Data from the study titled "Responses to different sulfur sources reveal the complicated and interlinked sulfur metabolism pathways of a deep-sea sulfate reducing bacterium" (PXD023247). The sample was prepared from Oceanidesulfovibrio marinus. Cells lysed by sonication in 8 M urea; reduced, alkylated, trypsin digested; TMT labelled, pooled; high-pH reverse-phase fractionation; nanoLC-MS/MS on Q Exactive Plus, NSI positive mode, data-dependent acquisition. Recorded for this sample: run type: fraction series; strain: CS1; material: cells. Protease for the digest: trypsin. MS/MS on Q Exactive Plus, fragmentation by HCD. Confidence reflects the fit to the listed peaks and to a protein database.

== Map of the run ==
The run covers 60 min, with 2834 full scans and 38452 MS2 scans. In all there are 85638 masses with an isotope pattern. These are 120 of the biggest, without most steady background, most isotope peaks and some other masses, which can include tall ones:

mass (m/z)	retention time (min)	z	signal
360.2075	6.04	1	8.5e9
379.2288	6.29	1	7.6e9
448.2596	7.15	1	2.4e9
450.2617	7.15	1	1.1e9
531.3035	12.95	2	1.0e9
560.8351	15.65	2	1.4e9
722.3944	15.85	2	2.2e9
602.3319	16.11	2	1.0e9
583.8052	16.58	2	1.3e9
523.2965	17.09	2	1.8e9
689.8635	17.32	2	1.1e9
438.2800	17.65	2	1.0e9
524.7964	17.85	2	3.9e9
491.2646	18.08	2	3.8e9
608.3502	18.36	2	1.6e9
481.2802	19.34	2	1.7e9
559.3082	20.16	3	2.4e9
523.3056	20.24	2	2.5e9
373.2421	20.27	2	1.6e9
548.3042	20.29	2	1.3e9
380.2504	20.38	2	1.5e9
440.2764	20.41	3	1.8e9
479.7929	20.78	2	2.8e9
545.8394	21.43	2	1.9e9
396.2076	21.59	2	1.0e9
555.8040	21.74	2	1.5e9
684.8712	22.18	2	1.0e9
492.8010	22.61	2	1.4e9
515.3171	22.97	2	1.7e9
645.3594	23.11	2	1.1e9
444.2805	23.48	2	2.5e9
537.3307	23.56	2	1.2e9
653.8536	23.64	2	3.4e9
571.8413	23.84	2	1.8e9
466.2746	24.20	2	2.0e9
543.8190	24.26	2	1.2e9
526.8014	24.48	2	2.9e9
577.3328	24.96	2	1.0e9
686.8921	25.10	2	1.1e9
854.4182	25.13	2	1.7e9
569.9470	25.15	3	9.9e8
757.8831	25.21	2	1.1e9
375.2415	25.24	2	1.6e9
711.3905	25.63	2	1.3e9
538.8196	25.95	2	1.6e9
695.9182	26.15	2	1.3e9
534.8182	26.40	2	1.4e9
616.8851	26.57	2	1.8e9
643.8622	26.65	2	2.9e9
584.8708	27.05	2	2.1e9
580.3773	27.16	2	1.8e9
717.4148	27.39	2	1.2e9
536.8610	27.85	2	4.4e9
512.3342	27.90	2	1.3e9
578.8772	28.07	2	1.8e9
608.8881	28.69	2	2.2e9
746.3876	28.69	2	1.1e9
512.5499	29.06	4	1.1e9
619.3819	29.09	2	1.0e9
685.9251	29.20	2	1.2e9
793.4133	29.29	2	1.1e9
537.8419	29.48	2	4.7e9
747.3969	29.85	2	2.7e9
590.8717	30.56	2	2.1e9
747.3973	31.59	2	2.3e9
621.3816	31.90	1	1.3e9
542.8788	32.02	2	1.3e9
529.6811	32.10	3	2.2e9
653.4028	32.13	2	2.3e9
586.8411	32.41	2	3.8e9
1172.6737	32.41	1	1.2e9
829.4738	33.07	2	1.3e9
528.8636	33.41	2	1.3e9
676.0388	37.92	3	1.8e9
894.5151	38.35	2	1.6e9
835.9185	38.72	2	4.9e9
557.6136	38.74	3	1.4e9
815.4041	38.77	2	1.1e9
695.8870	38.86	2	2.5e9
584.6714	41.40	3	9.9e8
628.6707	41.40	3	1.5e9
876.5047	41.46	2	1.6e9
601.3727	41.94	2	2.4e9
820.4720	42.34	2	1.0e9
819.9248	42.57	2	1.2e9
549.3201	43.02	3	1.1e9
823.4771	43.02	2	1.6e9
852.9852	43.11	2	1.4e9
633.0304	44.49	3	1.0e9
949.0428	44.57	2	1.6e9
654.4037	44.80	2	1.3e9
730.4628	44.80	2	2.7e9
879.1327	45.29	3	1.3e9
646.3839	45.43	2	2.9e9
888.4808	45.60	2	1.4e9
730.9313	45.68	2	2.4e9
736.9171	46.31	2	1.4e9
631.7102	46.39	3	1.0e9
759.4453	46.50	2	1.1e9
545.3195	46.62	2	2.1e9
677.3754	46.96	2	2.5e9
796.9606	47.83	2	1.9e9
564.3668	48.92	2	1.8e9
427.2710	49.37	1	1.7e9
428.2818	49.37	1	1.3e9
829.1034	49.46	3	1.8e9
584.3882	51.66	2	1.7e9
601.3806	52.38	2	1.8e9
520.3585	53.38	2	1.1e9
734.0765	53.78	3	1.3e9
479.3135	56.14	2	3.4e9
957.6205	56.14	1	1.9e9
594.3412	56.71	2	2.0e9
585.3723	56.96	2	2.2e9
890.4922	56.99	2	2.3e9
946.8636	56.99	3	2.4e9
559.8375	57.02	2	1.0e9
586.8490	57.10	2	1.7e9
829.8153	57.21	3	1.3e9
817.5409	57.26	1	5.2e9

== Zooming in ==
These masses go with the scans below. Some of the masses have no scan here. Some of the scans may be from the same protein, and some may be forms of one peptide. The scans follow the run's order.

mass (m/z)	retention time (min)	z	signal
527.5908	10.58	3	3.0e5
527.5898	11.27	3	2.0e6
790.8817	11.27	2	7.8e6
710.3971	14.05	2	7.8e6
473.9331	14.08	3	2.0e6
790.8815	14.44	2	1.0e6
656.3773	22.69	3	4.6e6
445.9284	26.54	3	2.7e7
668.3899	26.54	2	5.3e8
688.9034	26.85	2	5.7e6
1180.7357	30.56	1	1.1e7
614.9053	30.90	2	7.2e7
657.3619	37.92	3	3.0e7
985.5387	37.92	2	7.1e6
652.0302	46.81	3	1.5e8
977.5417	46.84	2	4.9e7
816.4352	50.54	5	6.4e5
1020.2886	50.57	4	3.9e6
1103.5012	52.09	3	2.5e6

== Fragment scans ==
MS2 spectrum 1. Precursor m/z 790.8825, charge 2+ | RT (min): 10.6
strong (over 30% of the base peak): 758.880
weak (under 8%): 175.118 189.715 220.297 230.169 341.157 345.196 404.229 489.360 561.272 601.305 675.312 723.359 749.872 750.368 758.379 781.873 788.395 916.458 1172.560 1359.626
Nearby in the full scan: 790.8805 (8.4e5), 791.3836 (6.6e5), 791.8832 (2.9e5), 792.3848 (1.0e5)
Candidates, best first:
1. (+229.16)-DSENLQGGM(+15.99)ASAR | fairly confident, 90%
Source protein: Pyridine nucleotide-disulfide oxidoreductase (E8L03_12370, A0ABX6NGD9)
Annotated peaks: 175.118 y1, 404.229 y4, 345.196 b1, 561.272 b3, 675.312 b4, 788.395 b5, 916.458 b6, 601.305 y7-CH4SO, 1172.560 y12-CH4SO, 758.880 parent-CH4SO^2, 781.873 parent-H2O^2, 230.169 whole tag

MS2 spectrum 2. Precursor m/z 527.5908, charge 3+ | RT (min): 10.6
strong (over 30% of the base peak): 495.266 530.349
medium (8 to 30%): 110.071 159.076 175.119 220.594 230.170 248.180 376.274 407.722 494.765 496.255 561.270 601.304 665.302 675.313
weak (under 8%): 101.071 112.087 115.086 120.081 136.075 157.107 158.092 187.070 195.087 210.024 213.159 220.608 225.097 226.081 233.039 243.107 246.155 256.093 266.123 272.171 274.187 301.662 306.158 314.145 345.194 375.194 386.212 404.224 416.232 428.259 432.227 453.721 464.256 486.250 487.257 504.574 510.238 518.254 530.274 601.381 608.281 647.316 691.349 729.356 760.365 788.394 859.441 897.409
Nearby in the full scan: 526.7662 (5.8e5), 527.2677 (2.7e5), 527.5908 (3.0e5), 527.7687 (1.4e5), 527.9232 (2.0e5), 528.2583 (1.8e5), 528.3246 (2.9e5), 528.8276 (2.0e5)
Same neutral mass as scan 1, in a different charge state and at about the same time. Recurring here: scan 1's b1, b3, b4, b5, y1 and y4.
Candidates, best first:
1. (+229.16)-DSENLQGGM(+15.99)ASAR | confident, 99%
Source protein: Pyridine nucleotide-disulfide oxidoreductase (E8L03_12370, A0ABX6NGD9)
Annotated peaks: 175.119 y1, 246.155 y2, 404.224 y4, 608.281 y6, 665.302 y7, 453.721 y9^2, 345.194 b1, 432.227 b2, 561.270 b3, 675.313 b4, 788.394 b5, 157.107 y1-H2O, 158.092 y1-NH3, 386.212 y4-H2O, 487.257 y5-CH4SO, 601.304 y7-CH4SO, 729.356 y8-CH4SO, 647.316 a4, 101.071 imm(Q), 112.087 imm(R-NH3), 230.170 whole tag

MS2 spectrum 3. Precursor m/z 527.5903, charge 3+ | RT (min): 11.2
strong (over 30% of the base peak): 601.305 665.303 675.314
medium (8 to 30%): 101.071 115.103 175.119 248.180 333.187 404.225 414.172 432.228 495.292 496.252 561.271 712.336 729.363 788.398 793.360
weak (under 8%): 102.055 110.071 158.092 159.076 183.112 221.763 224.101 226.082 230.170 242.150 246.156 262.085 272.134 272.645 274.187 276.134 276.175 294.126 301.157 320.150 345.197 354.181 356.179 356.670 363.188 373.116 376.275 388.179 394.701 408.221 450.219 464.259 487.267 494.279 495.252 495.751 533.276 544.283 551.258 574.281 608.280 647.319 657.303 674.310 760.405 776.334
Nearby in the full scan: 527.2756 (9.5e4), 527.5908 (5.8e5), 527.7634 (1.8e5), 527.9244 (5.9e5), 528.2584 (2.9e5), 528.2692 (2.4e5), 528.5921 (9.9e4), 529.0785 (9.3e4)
Same neutral mass as scan 1, in a different charge state. Recurring here: scan 1's b1, b3, b4, b5, y1 and y4.
Candidates, best first:
1. (+229.16)-DSENLQGGM(+15.99)ASAR | confident, 99%
Source protein: Pyridine nucleotide-disulfide oxidoreductase (E8L03_12370, A0ABX6NGD9)
Annotated peaks: 175.119 y1, 246.156 y2, 333.187 y3, 404.225 y4, 551.258 y5, 276.134 y5^2, 608.280 y6, 665.303 y7, 793.360 y8, 345.197 b1, 432.228 b2, 561.271 b3, 675.314 b4, 788.398 b5, 158.092 y1-NH3, 544.283 y6-CH4SO, 601.305 y7-CH4SO, 729.363 y8-CH4SO, 776.334 y8-NH3, 388.179 y8-H2O^2, 657.303 b4-H2O, 533.276 a3, 647.319 a4, 760.405 a5, 159.076 internal-AS, 242.150 internal-LQ, 262.085 internal-GGM(+15.99), 101.071 imm(Q), 102.055 imm(E), 230.170 whole tag

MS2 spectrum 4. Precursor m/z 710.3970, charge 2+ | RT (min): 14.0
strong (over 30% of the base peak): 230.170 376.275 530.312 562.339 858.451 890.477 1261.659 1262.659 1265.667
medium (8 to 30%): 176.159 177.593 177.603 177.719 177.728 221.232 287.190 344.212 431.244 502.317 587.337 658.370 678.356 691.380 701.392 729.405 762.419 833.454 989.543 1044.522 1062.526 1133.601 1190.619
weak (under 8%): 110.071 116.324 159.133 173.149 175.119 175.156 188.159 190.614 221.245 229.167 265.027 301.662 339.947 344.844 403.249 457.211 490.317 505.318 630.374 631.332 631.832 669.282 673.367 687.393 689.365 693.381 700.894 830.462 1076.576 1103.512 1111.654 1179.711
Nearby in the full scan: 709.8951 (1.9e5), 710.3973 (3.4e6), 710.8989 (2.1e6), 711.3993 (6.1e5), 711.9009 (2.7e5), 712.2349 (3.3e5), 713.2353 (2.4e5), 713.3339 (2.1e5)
Candidates, best first:
1. (+229.16)-GGSVGAAEGEK(+229.16) | confident, 99%
Source protein: Acetyl-coenzyme A carboxylase carboxyl transferase subunits beta/alpha (DQK91_13290, A0A6P1ZHS4)
Annotated peaks: 376.275 y1, 505.318 y2, 562.339 y3, 691.380 y4, 762.419 y5, 833.454 y6, 890.477 y7, 989.543 y8, 1076.576 y9, 1133.601 y10, 287.190 b1, 344.212 b2, 431.244 b3, 530.312 b4, 587.337 b5, 658.370 b6, 729.405 b7, 858.451 b8, 1044.522 b10, 673.367 y4-H2O, 403.249 a3, 502.317 a4, 630.374 a6, 701.392 parent-H2O^2, 230.170 whole tag

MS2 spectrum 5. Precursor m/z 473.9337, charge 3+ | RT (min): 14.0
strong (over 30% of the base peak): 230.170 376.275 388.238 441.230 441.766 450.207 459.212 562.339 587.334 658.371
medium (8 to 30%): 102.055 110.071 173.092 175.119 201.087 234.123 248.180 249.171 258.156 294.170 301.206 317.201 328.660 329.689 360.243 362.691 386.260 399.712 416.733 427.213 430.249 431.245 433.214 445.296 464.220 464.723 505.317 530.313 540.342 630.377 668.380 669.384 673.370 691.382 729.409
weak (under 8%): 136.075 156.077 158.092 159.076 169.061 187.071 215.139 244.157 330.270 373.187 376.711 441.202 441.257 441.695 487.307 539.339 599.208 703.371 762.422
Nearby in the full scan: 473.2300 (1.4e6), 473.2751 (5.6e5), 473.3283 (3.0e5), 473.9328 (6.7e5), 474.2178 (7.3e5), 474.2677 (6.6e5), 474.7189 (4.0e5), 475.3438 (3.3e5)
Same neutral mass as scan 4, at another charge and at about the same time. The peaks in common include that scan's b5, b6, b7, y1, y2, y3, y4 and y5.
Candidates, best first:
1. (+229.16)-GGSVGAAEGEK(+229.16) | confident, 99%
Source protein: Acetyl-coenzyme A carboxylase carboxyl transferase subunits beta/alpha (DQK91_13290, A0A6P1ZHS4)
Annotated peaks: 376.275 y1, 505.317 y2, 562.339 y3, 691.382 y4, 762.422 y5, 431.245 b3, 530.313 b4, 587.334 b5, 658.371 b6, 729.409 b7, 487.307 y2-H2O, 244.157 y2-H2O^2, 673.370 y4-H2O, 630.377 a6, 102.055 imm(E), 230.170 whole tag

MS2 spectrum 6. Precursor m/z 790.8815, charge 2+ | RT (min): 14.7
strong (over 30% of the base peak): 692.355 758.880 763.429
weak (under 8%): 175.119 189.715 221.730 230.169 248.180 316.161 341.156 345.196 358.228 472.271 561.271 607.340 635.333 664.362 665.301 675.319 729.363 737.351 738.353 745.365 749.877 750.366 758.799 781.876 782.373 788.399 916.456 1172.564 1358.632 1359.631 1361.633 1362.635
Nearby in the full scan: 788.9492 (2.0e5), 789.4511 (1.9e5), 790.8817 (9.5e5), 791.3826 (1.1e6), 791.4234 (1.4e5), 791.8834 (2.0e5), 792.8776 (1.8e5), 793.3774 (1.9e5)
Same neutral mass as scan 3, at another charge, but 4 min later. The peaks in common include scan 3's b1, b3, b4, b5, y1 and y7.
Candidates, best first:
1. (+229.16)-DSENLQGGM(+15.99)ASAR | fairly confident, 90%
Source protein: Pyridine nucleotide-disulfide oxidoreductase (E8L03_12370, A0ABX6NGD9)
Annotated peaks: 175.119 y1, 665.301 y7, 345.196 b1, 561.271 b3, 675.319 b4, 788.399 b5, 916.456 b6, 316.161 y3-NH3, 729.363 y8-CH4SO, 1172.564 y12-CH4SO, 758.880 parent-CH4SO^2, 781.876 parent-H2O^2, 782.373 parent-NH3^2, 230.169 whole tag

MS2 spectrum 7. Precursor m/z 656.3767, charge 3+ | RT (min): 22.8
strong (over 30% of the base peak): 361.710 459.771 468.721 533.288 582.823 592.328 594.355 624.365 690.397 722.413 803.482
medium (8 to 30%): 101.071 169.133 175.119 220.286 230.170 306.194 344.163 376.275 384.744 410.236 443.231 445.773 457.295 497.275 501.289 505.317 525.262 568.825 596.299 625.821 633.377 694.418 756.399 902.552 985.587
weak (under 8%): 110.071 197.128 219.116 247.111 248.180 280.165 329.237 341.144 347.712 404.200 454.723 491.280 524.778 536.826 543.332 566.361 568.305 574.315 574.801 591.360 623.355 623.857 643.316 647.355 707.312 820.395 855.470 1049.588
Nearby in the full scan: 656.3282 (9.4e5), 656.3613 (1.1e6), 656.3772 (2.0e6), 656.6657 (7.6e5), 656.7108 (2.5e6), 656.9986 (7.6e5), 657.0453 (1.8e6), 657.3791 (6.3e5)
Candidates, best first:
1. (+229.16)-VQHQPVM(+15.99)VIGQEK(+229.16) | confident, 99%
Source protein: Acetyl-coenzyme A carboxylase carboxyl transferase subunits beta/alpha (DQK91_13290, A0A6P1ZHS4)
Annotated peaks: 376.275 y1, 505.317 y2, 633.377 y3, 690.397 y4, 803.482 y5, 902.552 y6, 1049.588 y7, 623.355 y9^2, 329.237 b1, 457.295 b2, 594.355 b3, 722.413 b4, 361.710 b4^2, 410.236 b5^2, 459.771 b6^2, 533.288 b7^2, 582.823 b8^2, 985.587 y7-CH4SO, 591.360 y9-CH4SO^2, 524.778 b7-NH3^2, 574.315 b8-NH3^2, 566.361 a3, 694.418 a4, 169.133 internal-PV-CO, 197.128 internal-PV, 219.116 internal-VM(+15.99)-CO, 247.111 internal-VM(+15.99), 344.163 internal-PVM(+15.99), 443.231 internal-PVM(+15.99)V, 101.071 imm(Q), 110.071 imm(H), 230.170 whole tag, 623.857 y9^2 M+1

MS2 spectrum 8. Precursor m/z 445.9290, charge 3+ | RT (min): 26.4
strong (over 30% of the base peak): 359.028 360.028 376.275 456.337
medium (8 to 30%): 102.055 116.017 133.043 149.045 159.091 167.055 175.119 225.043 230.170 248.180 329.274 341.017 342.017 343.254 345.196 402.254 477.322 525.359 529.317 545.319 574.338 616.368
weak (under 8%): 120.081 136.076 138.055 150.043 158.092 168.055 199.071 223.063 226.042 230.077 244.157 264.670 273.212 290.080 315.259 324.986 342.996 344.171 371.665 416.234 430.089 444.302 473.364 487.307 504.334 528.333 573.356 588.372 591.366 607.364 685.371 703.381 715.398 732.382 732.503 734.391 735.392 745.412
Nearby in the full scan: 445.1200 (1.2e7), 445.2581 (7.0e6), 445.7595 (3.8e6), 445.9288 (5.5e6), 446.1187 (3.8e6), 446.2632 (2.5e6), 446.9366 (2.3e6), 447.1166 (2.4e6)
Candidates, best first:
1. (+229.16)-ILC(+57.02)ENTK(+229.16) | confident, 99%
Source protein: Uncharacterized protein (DQK91_06460, A0A6P1ZJQ5)
Annotated peaks: 376.275 y1, 477.322 y2, 591.366 y3, 343.254 b1, 456.337 b2, 616.368 b3, 745.412 b4, 573.356 y3-H2O, 574.338 y3-NH3, 703.381 y4-NH3, 315.259 a1, 588.372 a3, 102.055 imm(E), 133.043 imm(C(cam)), 230.170 whole tag

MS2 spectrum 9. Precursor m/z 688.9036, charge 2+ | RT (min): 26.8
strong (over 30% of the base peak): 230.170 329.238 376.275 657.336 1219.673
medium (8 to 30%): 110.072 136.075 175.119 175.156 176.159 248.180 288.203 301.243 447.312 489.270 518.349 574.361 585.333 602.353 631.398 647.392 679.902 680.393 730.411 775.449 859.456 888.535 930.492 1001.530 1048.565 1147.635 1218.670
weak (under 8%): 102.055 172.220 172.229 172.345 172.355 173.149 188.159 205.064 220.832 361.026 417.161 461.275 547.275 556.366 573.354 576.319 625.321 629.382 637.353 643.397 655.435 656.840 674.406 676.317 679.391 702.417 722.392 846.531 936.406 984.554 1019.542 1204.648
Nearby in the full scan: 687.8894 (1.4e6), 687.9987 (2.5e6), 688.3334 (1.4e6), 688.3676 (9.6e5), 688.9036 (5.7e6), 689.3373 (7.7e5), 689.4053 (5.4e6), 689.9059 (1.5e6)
Candidates, best first:
1. (+42.01)-MK(+229.16)QAEAAK(+229.16) | tentative, 45%
2. (+42.01)-MK(+229.16)AQEAAK(+229.16) | doubtful, 10%
The peaks leave doubt about the order of one residue pair.
Source protein: Uncharacterized protein (DQK91_01035, A0A6P1ZKR6), if the peptide is right
Annotated peaks, taking the likeliest candidate: 376.275 y1, 447.312 y2, 518.349 y3, 647.392 y4, 730.411 b4, 859.456 b5, 930.492 b6, 1001.530 b7, 629.382 y4-H2O, 702.417 a4, 679.902 parent-H2O^2, 680.393 parent-NH3^2, 102.055 imm(E), 230.170 whole tag

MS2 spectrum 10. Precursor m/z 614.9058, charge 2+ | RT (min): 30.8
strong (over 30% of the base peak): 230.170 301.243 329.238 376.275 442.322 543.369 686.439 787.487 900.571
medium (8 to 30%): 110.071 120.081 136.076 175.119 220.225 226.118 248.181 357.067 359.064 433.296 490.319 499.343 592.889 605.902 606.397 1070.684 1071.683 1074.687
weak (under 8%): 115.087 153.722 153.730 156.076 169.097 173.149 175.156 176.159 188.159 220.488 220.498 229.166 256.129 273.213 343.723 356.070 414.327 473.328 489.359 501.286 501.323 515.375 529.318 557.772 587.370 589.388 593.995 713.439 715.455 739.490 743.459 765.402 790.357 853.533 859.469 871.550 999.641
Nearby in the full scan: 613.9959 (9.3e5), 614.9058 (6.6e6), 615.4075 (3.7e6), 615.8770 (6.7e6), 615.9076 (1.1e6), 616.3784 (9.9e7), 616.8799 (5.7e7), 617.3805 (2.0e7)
Candidates, best first:
1. (+229.16)-VLTPVNK(+229.16) | confident, 99%
Source protein: Acetyl-coenzyme A carboxylase carboxyl transferase subunits beta/alpha (DQK91_13290, A0A6P1ZHS4)
Annotated peaks: 376.275 y1, 490.319 y2, 589.388 y3, 686.439 y4, 343.723 y4^2, 787.487 y5, 900.571 y6, 329.238 b1, 442.322 b2, 543.369 b3, 739.490 b5, 853.533 b6, 301.243 a1, 414.327 a2, 515.375 a3, 605.902 parent-H2O^2, 606.397 parent-NH3^2, 230.170 whole tag

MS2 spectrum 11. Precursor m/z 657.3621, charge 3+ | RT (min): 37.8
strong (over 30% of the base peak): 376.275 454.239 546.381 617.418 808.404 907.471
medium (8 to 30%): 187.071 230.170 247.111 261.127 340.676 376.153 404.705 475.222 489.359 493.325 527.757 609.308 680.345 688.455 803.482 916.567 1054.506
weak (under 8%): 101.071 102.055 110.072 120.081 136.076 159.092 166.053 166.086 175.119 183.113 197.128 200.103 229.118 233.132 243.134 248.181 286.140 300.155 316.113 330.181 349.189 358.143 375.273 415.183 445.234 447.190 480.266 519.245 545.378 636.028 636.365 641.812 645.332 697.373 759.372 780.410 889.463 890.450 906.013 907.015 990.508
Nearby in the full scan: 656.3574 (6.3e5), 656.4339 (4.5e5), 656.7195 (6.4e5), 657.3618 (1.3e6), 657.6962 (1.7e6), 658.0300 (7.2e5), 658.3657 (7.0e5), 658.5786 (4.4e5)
Candidates, best first:
1. (+229.16)-SYEAQVM(+15.99)LDAAGIK(+229.16) | confident, 99%
Source protein: Pyridine nucleotide-disulfide oxidoreductase (E8L03_12370, A0ABX6NGD9)
Annotated peaks: 376.275 y1, 489.359 y2, 546.381 y3, 617.418 y4, 688.455 y5, 803.482 y6, 916.567 y7, 480.266 b2, 609.308 b3, 680.345 b4, 808.404 b5, 907.471 b6, 1054.506 b7, 889.463 b6-H2O, 890.450 b6-NH3, 990.508 b7-CH4SO, 780.410 a5, 636.028 parent-CH4SO^3, 187.071 internal-DA, 200.103 internal-AQ, 229.118 internal-LD, 233.132 internal-M(+15.99)L-CO, 247.111 internal-VM(+15.99), 261.127 internal-M(+15.99)L, 300.155 internal-LDA, 376.153 internal-M(+15.99)LD, 447.190 internal-M(+15.99)LDA, 475.222 internal-VM(+15.99)LD, 101.071 imm(Q), 102.055 imm(E), 136.076 imm(Y), 230.170 whole tag, 636.365 parent-CH4SO^3 M+1

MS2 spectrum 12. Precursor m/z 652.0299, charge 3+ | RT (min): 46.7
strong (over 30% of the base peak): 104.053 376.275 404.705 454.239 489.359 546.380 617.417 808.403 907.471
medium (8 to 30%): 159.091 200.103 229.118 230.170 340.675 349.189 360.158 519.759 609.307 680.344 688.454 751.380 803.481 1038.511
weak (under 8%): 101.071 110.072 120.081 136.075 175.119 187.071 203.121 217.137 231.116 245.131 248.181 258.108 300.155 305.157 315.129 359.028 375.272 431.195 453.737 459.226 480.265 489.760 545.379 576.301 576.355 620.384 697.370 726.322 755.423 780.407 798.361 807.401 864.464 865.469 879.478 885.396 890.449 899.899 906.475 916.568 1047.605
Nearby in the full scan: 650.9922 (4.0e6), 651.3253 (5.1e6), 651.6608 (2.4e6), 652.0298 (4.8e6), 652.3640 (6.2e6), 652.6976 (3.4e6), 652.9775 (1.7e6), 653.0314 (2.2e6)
Compared with scan 11, this peptide measures about 16.00 Da lighter. The peaks in common include scan 11's b6, y1, y2, y3, y4, y5, y6 and y7. Shifted by that mass: that scan's b7 to 1038.511.
Candidates, best first:
1. (+229.16)-SYEAQVMLDAAGIK(+229.16) | confident, 99%
Source protein: Pyridine nucleotide-disulfide oxidoreductase (E8L03_12370, A0ABX6NGD9)
Annotated peaks: 376.275 y1, 489.359 y2, 546.380 y3, 617.417 y4, 688.454 y5, 803.481 y6, 916.568 y7, 1047.605 y8, 480.265 b2, 609.307 b3, 680.344 b4, 808.403 b5, 907.471 b6, 1038.511 b7, 890.449 b6-NH3, 780.407 a5, 879.478 a6, 187.071 internal-DA, 200.103 internal-AQ, 203.121 internal-VM-CO, 217.137 internal-ML-CO, 229.118 internal-LD, 231.116 internal-VM, 245.131 internal-ML, 258.108 internal-DAA, 300.155 internal-LDA, 315.129 internal-DAAG, 360.158 internal-MLD, 431.195 internal-MLDA, 459.226 internal-VMLD, 101.071 imm(Q), 104.053 imm(M), 136.075 imm(Y), 230.170 whole tag

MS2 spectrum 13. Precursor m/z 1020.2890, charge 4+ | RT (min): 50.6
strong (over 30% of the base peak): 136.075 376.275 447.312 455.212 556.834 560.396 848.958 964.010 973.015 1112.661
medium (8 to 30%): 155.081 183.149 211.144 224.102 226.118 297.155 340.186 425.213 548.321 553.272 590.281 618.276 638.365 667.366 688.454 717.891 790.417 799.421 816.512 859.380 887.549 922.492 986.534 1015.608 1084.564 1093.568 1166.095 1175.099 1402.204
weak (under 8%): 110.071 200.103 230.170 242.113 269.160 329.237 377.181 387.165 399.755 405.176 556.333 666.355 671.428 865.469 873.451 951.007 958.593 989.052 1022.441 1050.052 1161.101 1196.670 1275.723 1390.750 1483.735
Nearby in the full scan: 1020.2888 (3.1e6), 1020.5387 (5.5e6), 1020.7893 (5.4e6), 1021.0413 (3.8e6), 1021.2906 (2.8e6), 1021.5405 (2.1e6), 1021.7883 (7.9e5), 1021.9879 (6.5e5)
Candidates, best first:
1. (+229.16)-VAETENIPIHTYVFTPGSYPIEDYPGAAQQIAK(+229.16) | confident, 99%
Source protein: Acetyl-coenzyme A carboxylase carboxyl transferase subunits beta/alpha (DQK91_13290, A0A6P1ZHS4)
Annotated peaks: 376.275 y1, 447.312 y2, 560.396 y3, 688.454 y4, 816.512 y5, 887.549 y6, 958.593 y7, 1015.608 y8, 1112.661 y9, 556.834 y9^2, 1275.723 y10, 638.365 y10^2, 1390.750 y11, 865.469 y14^2, 329.237 b1, 873.451 b6, 986.534 b7, 1196.670 b9, 667.366 b10^2, 717.891 b11^2, 799.421 b12^2, 848.958 b13^2, 922.492 b14^2, 973.015 b15^2, 1050.052 b17^2, 1093.568 b18^2, 1175.099 b19^2, 1402.204 b23^2, 1483.735 b24^2, 671.428 y4-NH3, 548.321 y9-NH3^2, 790.417 b12-H2O^2, 964.010 b15-H2O^2, 1084.564 b18-H2O^2, 1166.095 b19-H2O^2, 155.081 internal-PG, 183.149 internal-IP-CO, 200.103 internal-AQ, 211.144 internal-IP, 224.102 internal-PGS-H2O, 226.118 internal-PGA, 242.113 internal-PGS, 297.155 internal-PGAA, 340.186 internal-PIE, 405.176 internal-PGSY, 425.213 internal-PGAAQ, 455.212 internal-PIED, 553.272 internal-PGAAQQ, 618.276 internal-PIEDY, 110.071 imm(H), 136.075 imm(Y), 230.170 whole tag

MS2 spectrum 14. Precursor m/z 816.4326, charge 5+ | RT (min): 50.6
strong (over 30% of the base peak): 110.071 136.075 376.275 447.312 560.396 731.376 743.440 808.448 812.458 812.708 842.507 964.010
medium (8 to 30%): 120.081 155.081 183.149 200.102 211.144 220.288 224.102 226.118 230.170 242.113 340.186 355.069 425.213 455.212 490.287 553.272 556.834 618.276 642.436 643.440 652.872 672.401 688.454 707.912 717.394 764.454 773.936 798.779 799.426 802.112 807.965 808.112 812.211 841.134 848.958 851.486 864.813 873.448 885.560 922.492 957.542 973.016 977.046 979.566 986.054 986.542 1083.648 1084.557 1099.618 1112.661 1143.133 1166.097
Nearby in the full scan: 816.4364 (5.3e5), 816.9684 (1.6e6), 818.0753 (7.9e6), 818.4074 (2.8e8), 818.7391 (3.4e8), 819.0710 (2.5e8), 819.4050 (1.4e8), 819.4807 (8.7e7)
Same neutral mass as scan 13, at another charge and at about the same time. Recurring here: scan 13's b14^2, b15^2, y1, y2, y3, y4, y9 and y9^2.
Candidates, best first:
1. (+229.16)-VAETENIPIHTYVFTPGSYPIEDYPGAAQQIAK(+229.16) | fairly confident, 90%
Source protein: Acetyl-coenzyme A carboxylase carboxyl transferase subunits beta/alpha (DQK91_13290, A0A6P1ZHS4)
Annotated peaks: 376.275 y1, 447.312 y2, 560.396 y3, 688.454 y4, 1112.661 y9, 556.834 y9^2, 873.448 b6, 986.542 b7, 799.426 b12^2, 848.958 b13^2, 922.492 b14^2, 973.016 b15^2, 964.010 b15-H2O^2, 1084.557 b18-H2O^2, 1166.097 b19-H2O^2, 200.102 internal-GAA, 224.102 internal-PGS-H2O, 226.118 internal-PGA, 242.113 internal-PGS, 340.186 internal-PIE, 425.213 internal-PGAAQ, 455.212 internal-PIED, 553.272 internal-PGAAQQ, 618.276 internal-PIEDY, 110.071 imm(H), 120.081 imm(F), 136.075 imm(Y), 230.170 whole tag

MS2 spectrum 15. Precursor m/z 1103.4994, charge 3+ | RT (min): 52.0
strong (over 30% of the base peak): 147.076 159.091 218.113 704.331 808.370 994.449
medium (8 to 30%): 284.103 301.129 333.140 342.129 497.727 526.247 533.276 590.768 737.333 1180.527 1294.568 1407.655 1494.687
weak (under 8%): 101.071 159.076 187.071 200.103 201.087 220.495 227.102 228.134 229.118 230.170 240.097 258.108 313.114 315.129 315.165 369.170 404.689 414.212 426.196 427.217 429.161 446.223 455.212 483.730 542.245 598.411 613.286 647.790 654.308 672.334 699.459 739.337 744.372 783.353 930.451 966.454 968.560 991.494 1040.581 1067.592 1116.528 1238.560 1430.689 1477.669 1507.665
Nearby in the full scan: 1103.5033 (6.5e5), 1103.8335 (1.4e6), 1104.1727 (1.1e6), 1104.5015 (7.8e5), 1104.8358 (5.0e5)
Candidates, best first:
1. (+229.16)-TSDGM(+15.99)AWWNLSPEDLAQEQQDNTIDAQ | fairly confident, 90%
Source protein: Uncharacterized protein (DQK91_06460, A0A6P1ZJQ5)
Annotated peaks: 147.076 y1, 218.113 y2, 333.140 y3, 446.223 y4, 533.276 b3, 737.333 b5, 808.370 b6, 994.449 b7, 1180.527 b8, 1294.568 b9, 1407.655 b10, 1494.687 b11, 200.103 y2-H2O, 201.087 y2-NH3, 315.129 y3-H2O, 744.372 b6-CH4SO, 930.451 b7-CH4SO, 1116.528 b8-CH4SO, 1430.689 b11-CH4SO, 1477.669 b11-NH3, 966.454 a7, 159.076 internal-DA-CO, 187.071 internal-DA, 227.102 internal-PE, 228.134 internal-NL, 229.118 internal-DL, 240.097 internal-QE-H2O, 258.108 internal-QE, 301.129 internal-WN, 315.165 internal-NLS, 342.129 internal-PED, 414.212 internal-WNL, 427.217 internal-LSPE, 429.161 internal-SPED, 455.212 internal-PEDL, 526.247 internal-PEDLA, 654.308 internal-PEDLAQ, 101.071 imm(Q), 159.091 imm(W), 230.170 whole tag

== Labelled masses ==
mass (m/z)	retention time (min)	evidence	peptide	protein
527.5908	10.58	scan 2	(+229.16)-DSENLQGGM(+15.99)ASAR	Pyridine nucleotide-disulfide oxidoreductase (A0ABX6NGD9)
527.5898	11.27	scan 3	(+229.16)-DSENLQGGM(+15.99)ASAR	Pyridine nucleotide-disulfide oxidoreductase (A0ABX6NGD9)
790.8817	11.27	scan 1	(+229.16)-DSENLQGGM(+15.99)ASAR	Pyridine nucleotide-disulfide oxidoreductase (A0ABX6NGD9)
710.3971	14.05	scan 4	(+229.16)-GGSVGAAEGEK(+229.16)	Acetyl-coenzyme A carboxylase carboxyl transferase subunits beta/alpha (A0A6P1ZHS4)
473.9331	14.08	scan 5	(+229.16)-GGSVGAAEGEK(+229.16)	Acetyl-coenzyme A carboxylase carboxyl transferase subunits beta/alpha (A0A6P1ZHS4)
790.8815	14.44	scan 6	(+229.16)-DSENLQGGM(+15.99)ASAR	Pyridine nucleotide-disulfide oxidoreductase (A0ABX6NGD9)
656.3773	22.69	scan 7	(+229.16)-VQHQPVM(+15.99)VIGQEK(+229.16)	Acetyl-coenzyme A carboxylase carboxyl transferase subunits beta/alpha (A0A6P1ZHS4)
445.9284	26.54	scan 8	(+229.16)-ILC(+57.02)ENTK(+229.16)	Uncharacterized protein (A0A6P1ZJQ5)
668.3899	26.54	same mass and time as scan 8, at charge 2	(+229.16)-ILC(+57.02)ENTK(+229.16)	Uncharacterized protein (A0A6P1ZJQ5)
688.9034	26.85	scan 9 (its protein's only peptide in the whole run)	(+42.01)-MK(+229.16)QAEAAK(+229.16) (only a guess)	Uncharacterized protein (A0A6P1ZKR6), if the peptide is right (rests on one peptide)
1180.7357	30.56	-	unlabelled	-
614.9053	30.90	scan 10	(+229.16)-VLTPVNK(+229.16)	Acetyl-coenzyme A carboxylase carboxyl transferase subunits beta/alpha (A0A6P1ZHS4)
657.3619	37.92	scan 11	(+229.16)-SYEAQVM(+15.99)LDAAGIK(+229.16)	Pyridine nucleotide-disulfide oxidoreductase (A0ABX6NGD9)
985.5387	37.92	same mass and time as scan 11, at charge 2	(+229.16)-SYEAQVM(+15.99)LDAAGIK(+229.16)	Pyridine nucleotide-disulfide oxidoreductase (A0ABX6NGD9)
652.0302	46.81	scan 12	(+229.16)-SYEAQVMLDAAGIK(+229.16)	Pyridine nucleotide-disulfide oxidoreductase (A0ABX6NGD9)
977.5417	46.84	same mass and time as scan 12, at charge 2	(+229.16)-SYEAQVMLDAAGIK(+229.16)	Pyridine nucleotide-disulfide oxidoreductase (A0ABX6NGD9)
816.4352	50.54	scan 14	(+229.16)-VAETENIPIHTYVFTPGSYPIEDYPGAAQQIAK(+229.16)	Acetyl-coenzyme A carboxylase carboxyl transferase subunits beta/alpha (A0A6P1ZHS4)
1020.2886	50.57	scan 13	(+229.16)-VAETENIPIHTYVFTPGSYPIEDYPGAAQQIAK(+229.16)	Acetyl-coenzyme A carboxylase carboxyl transferase subunits beta/alpha (A0A6P1ZHS4)
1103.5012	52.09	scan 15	(+229.16)-TSDGM(+15.99)AWWNLSPEDLAQEQQDNTIDAQ	Uncharacterized protein (A0A6P1ZJQ5)

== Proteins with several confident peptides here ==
- Scans 1, 2, 3, 6, 11 and 12: 2 peptides of Pyridine nucleotide-disulfide oxidoreductase (E8L03_12370, A0ABX6NGD9). These scans cover residues 538-564 of its 570 residues.
- Scans 4, 5, 7, 10, 13 and 14: 4 peptides of Acetyl-coenzyme A carboxylase carboxyl transferase subunits beta/alpha (DQK91_13290, A0A6P1ZHS4). These scans cover residues 131-143, 169-201, 437-443 and 600-610 of its 755 residues.
- Scans 8 and 15: 2 peptides of Uncharacterized protein (DQK91_06460, A0A6P1ZJQ5). These scans cover residues 127-133 and 140-166 of its 166 residues.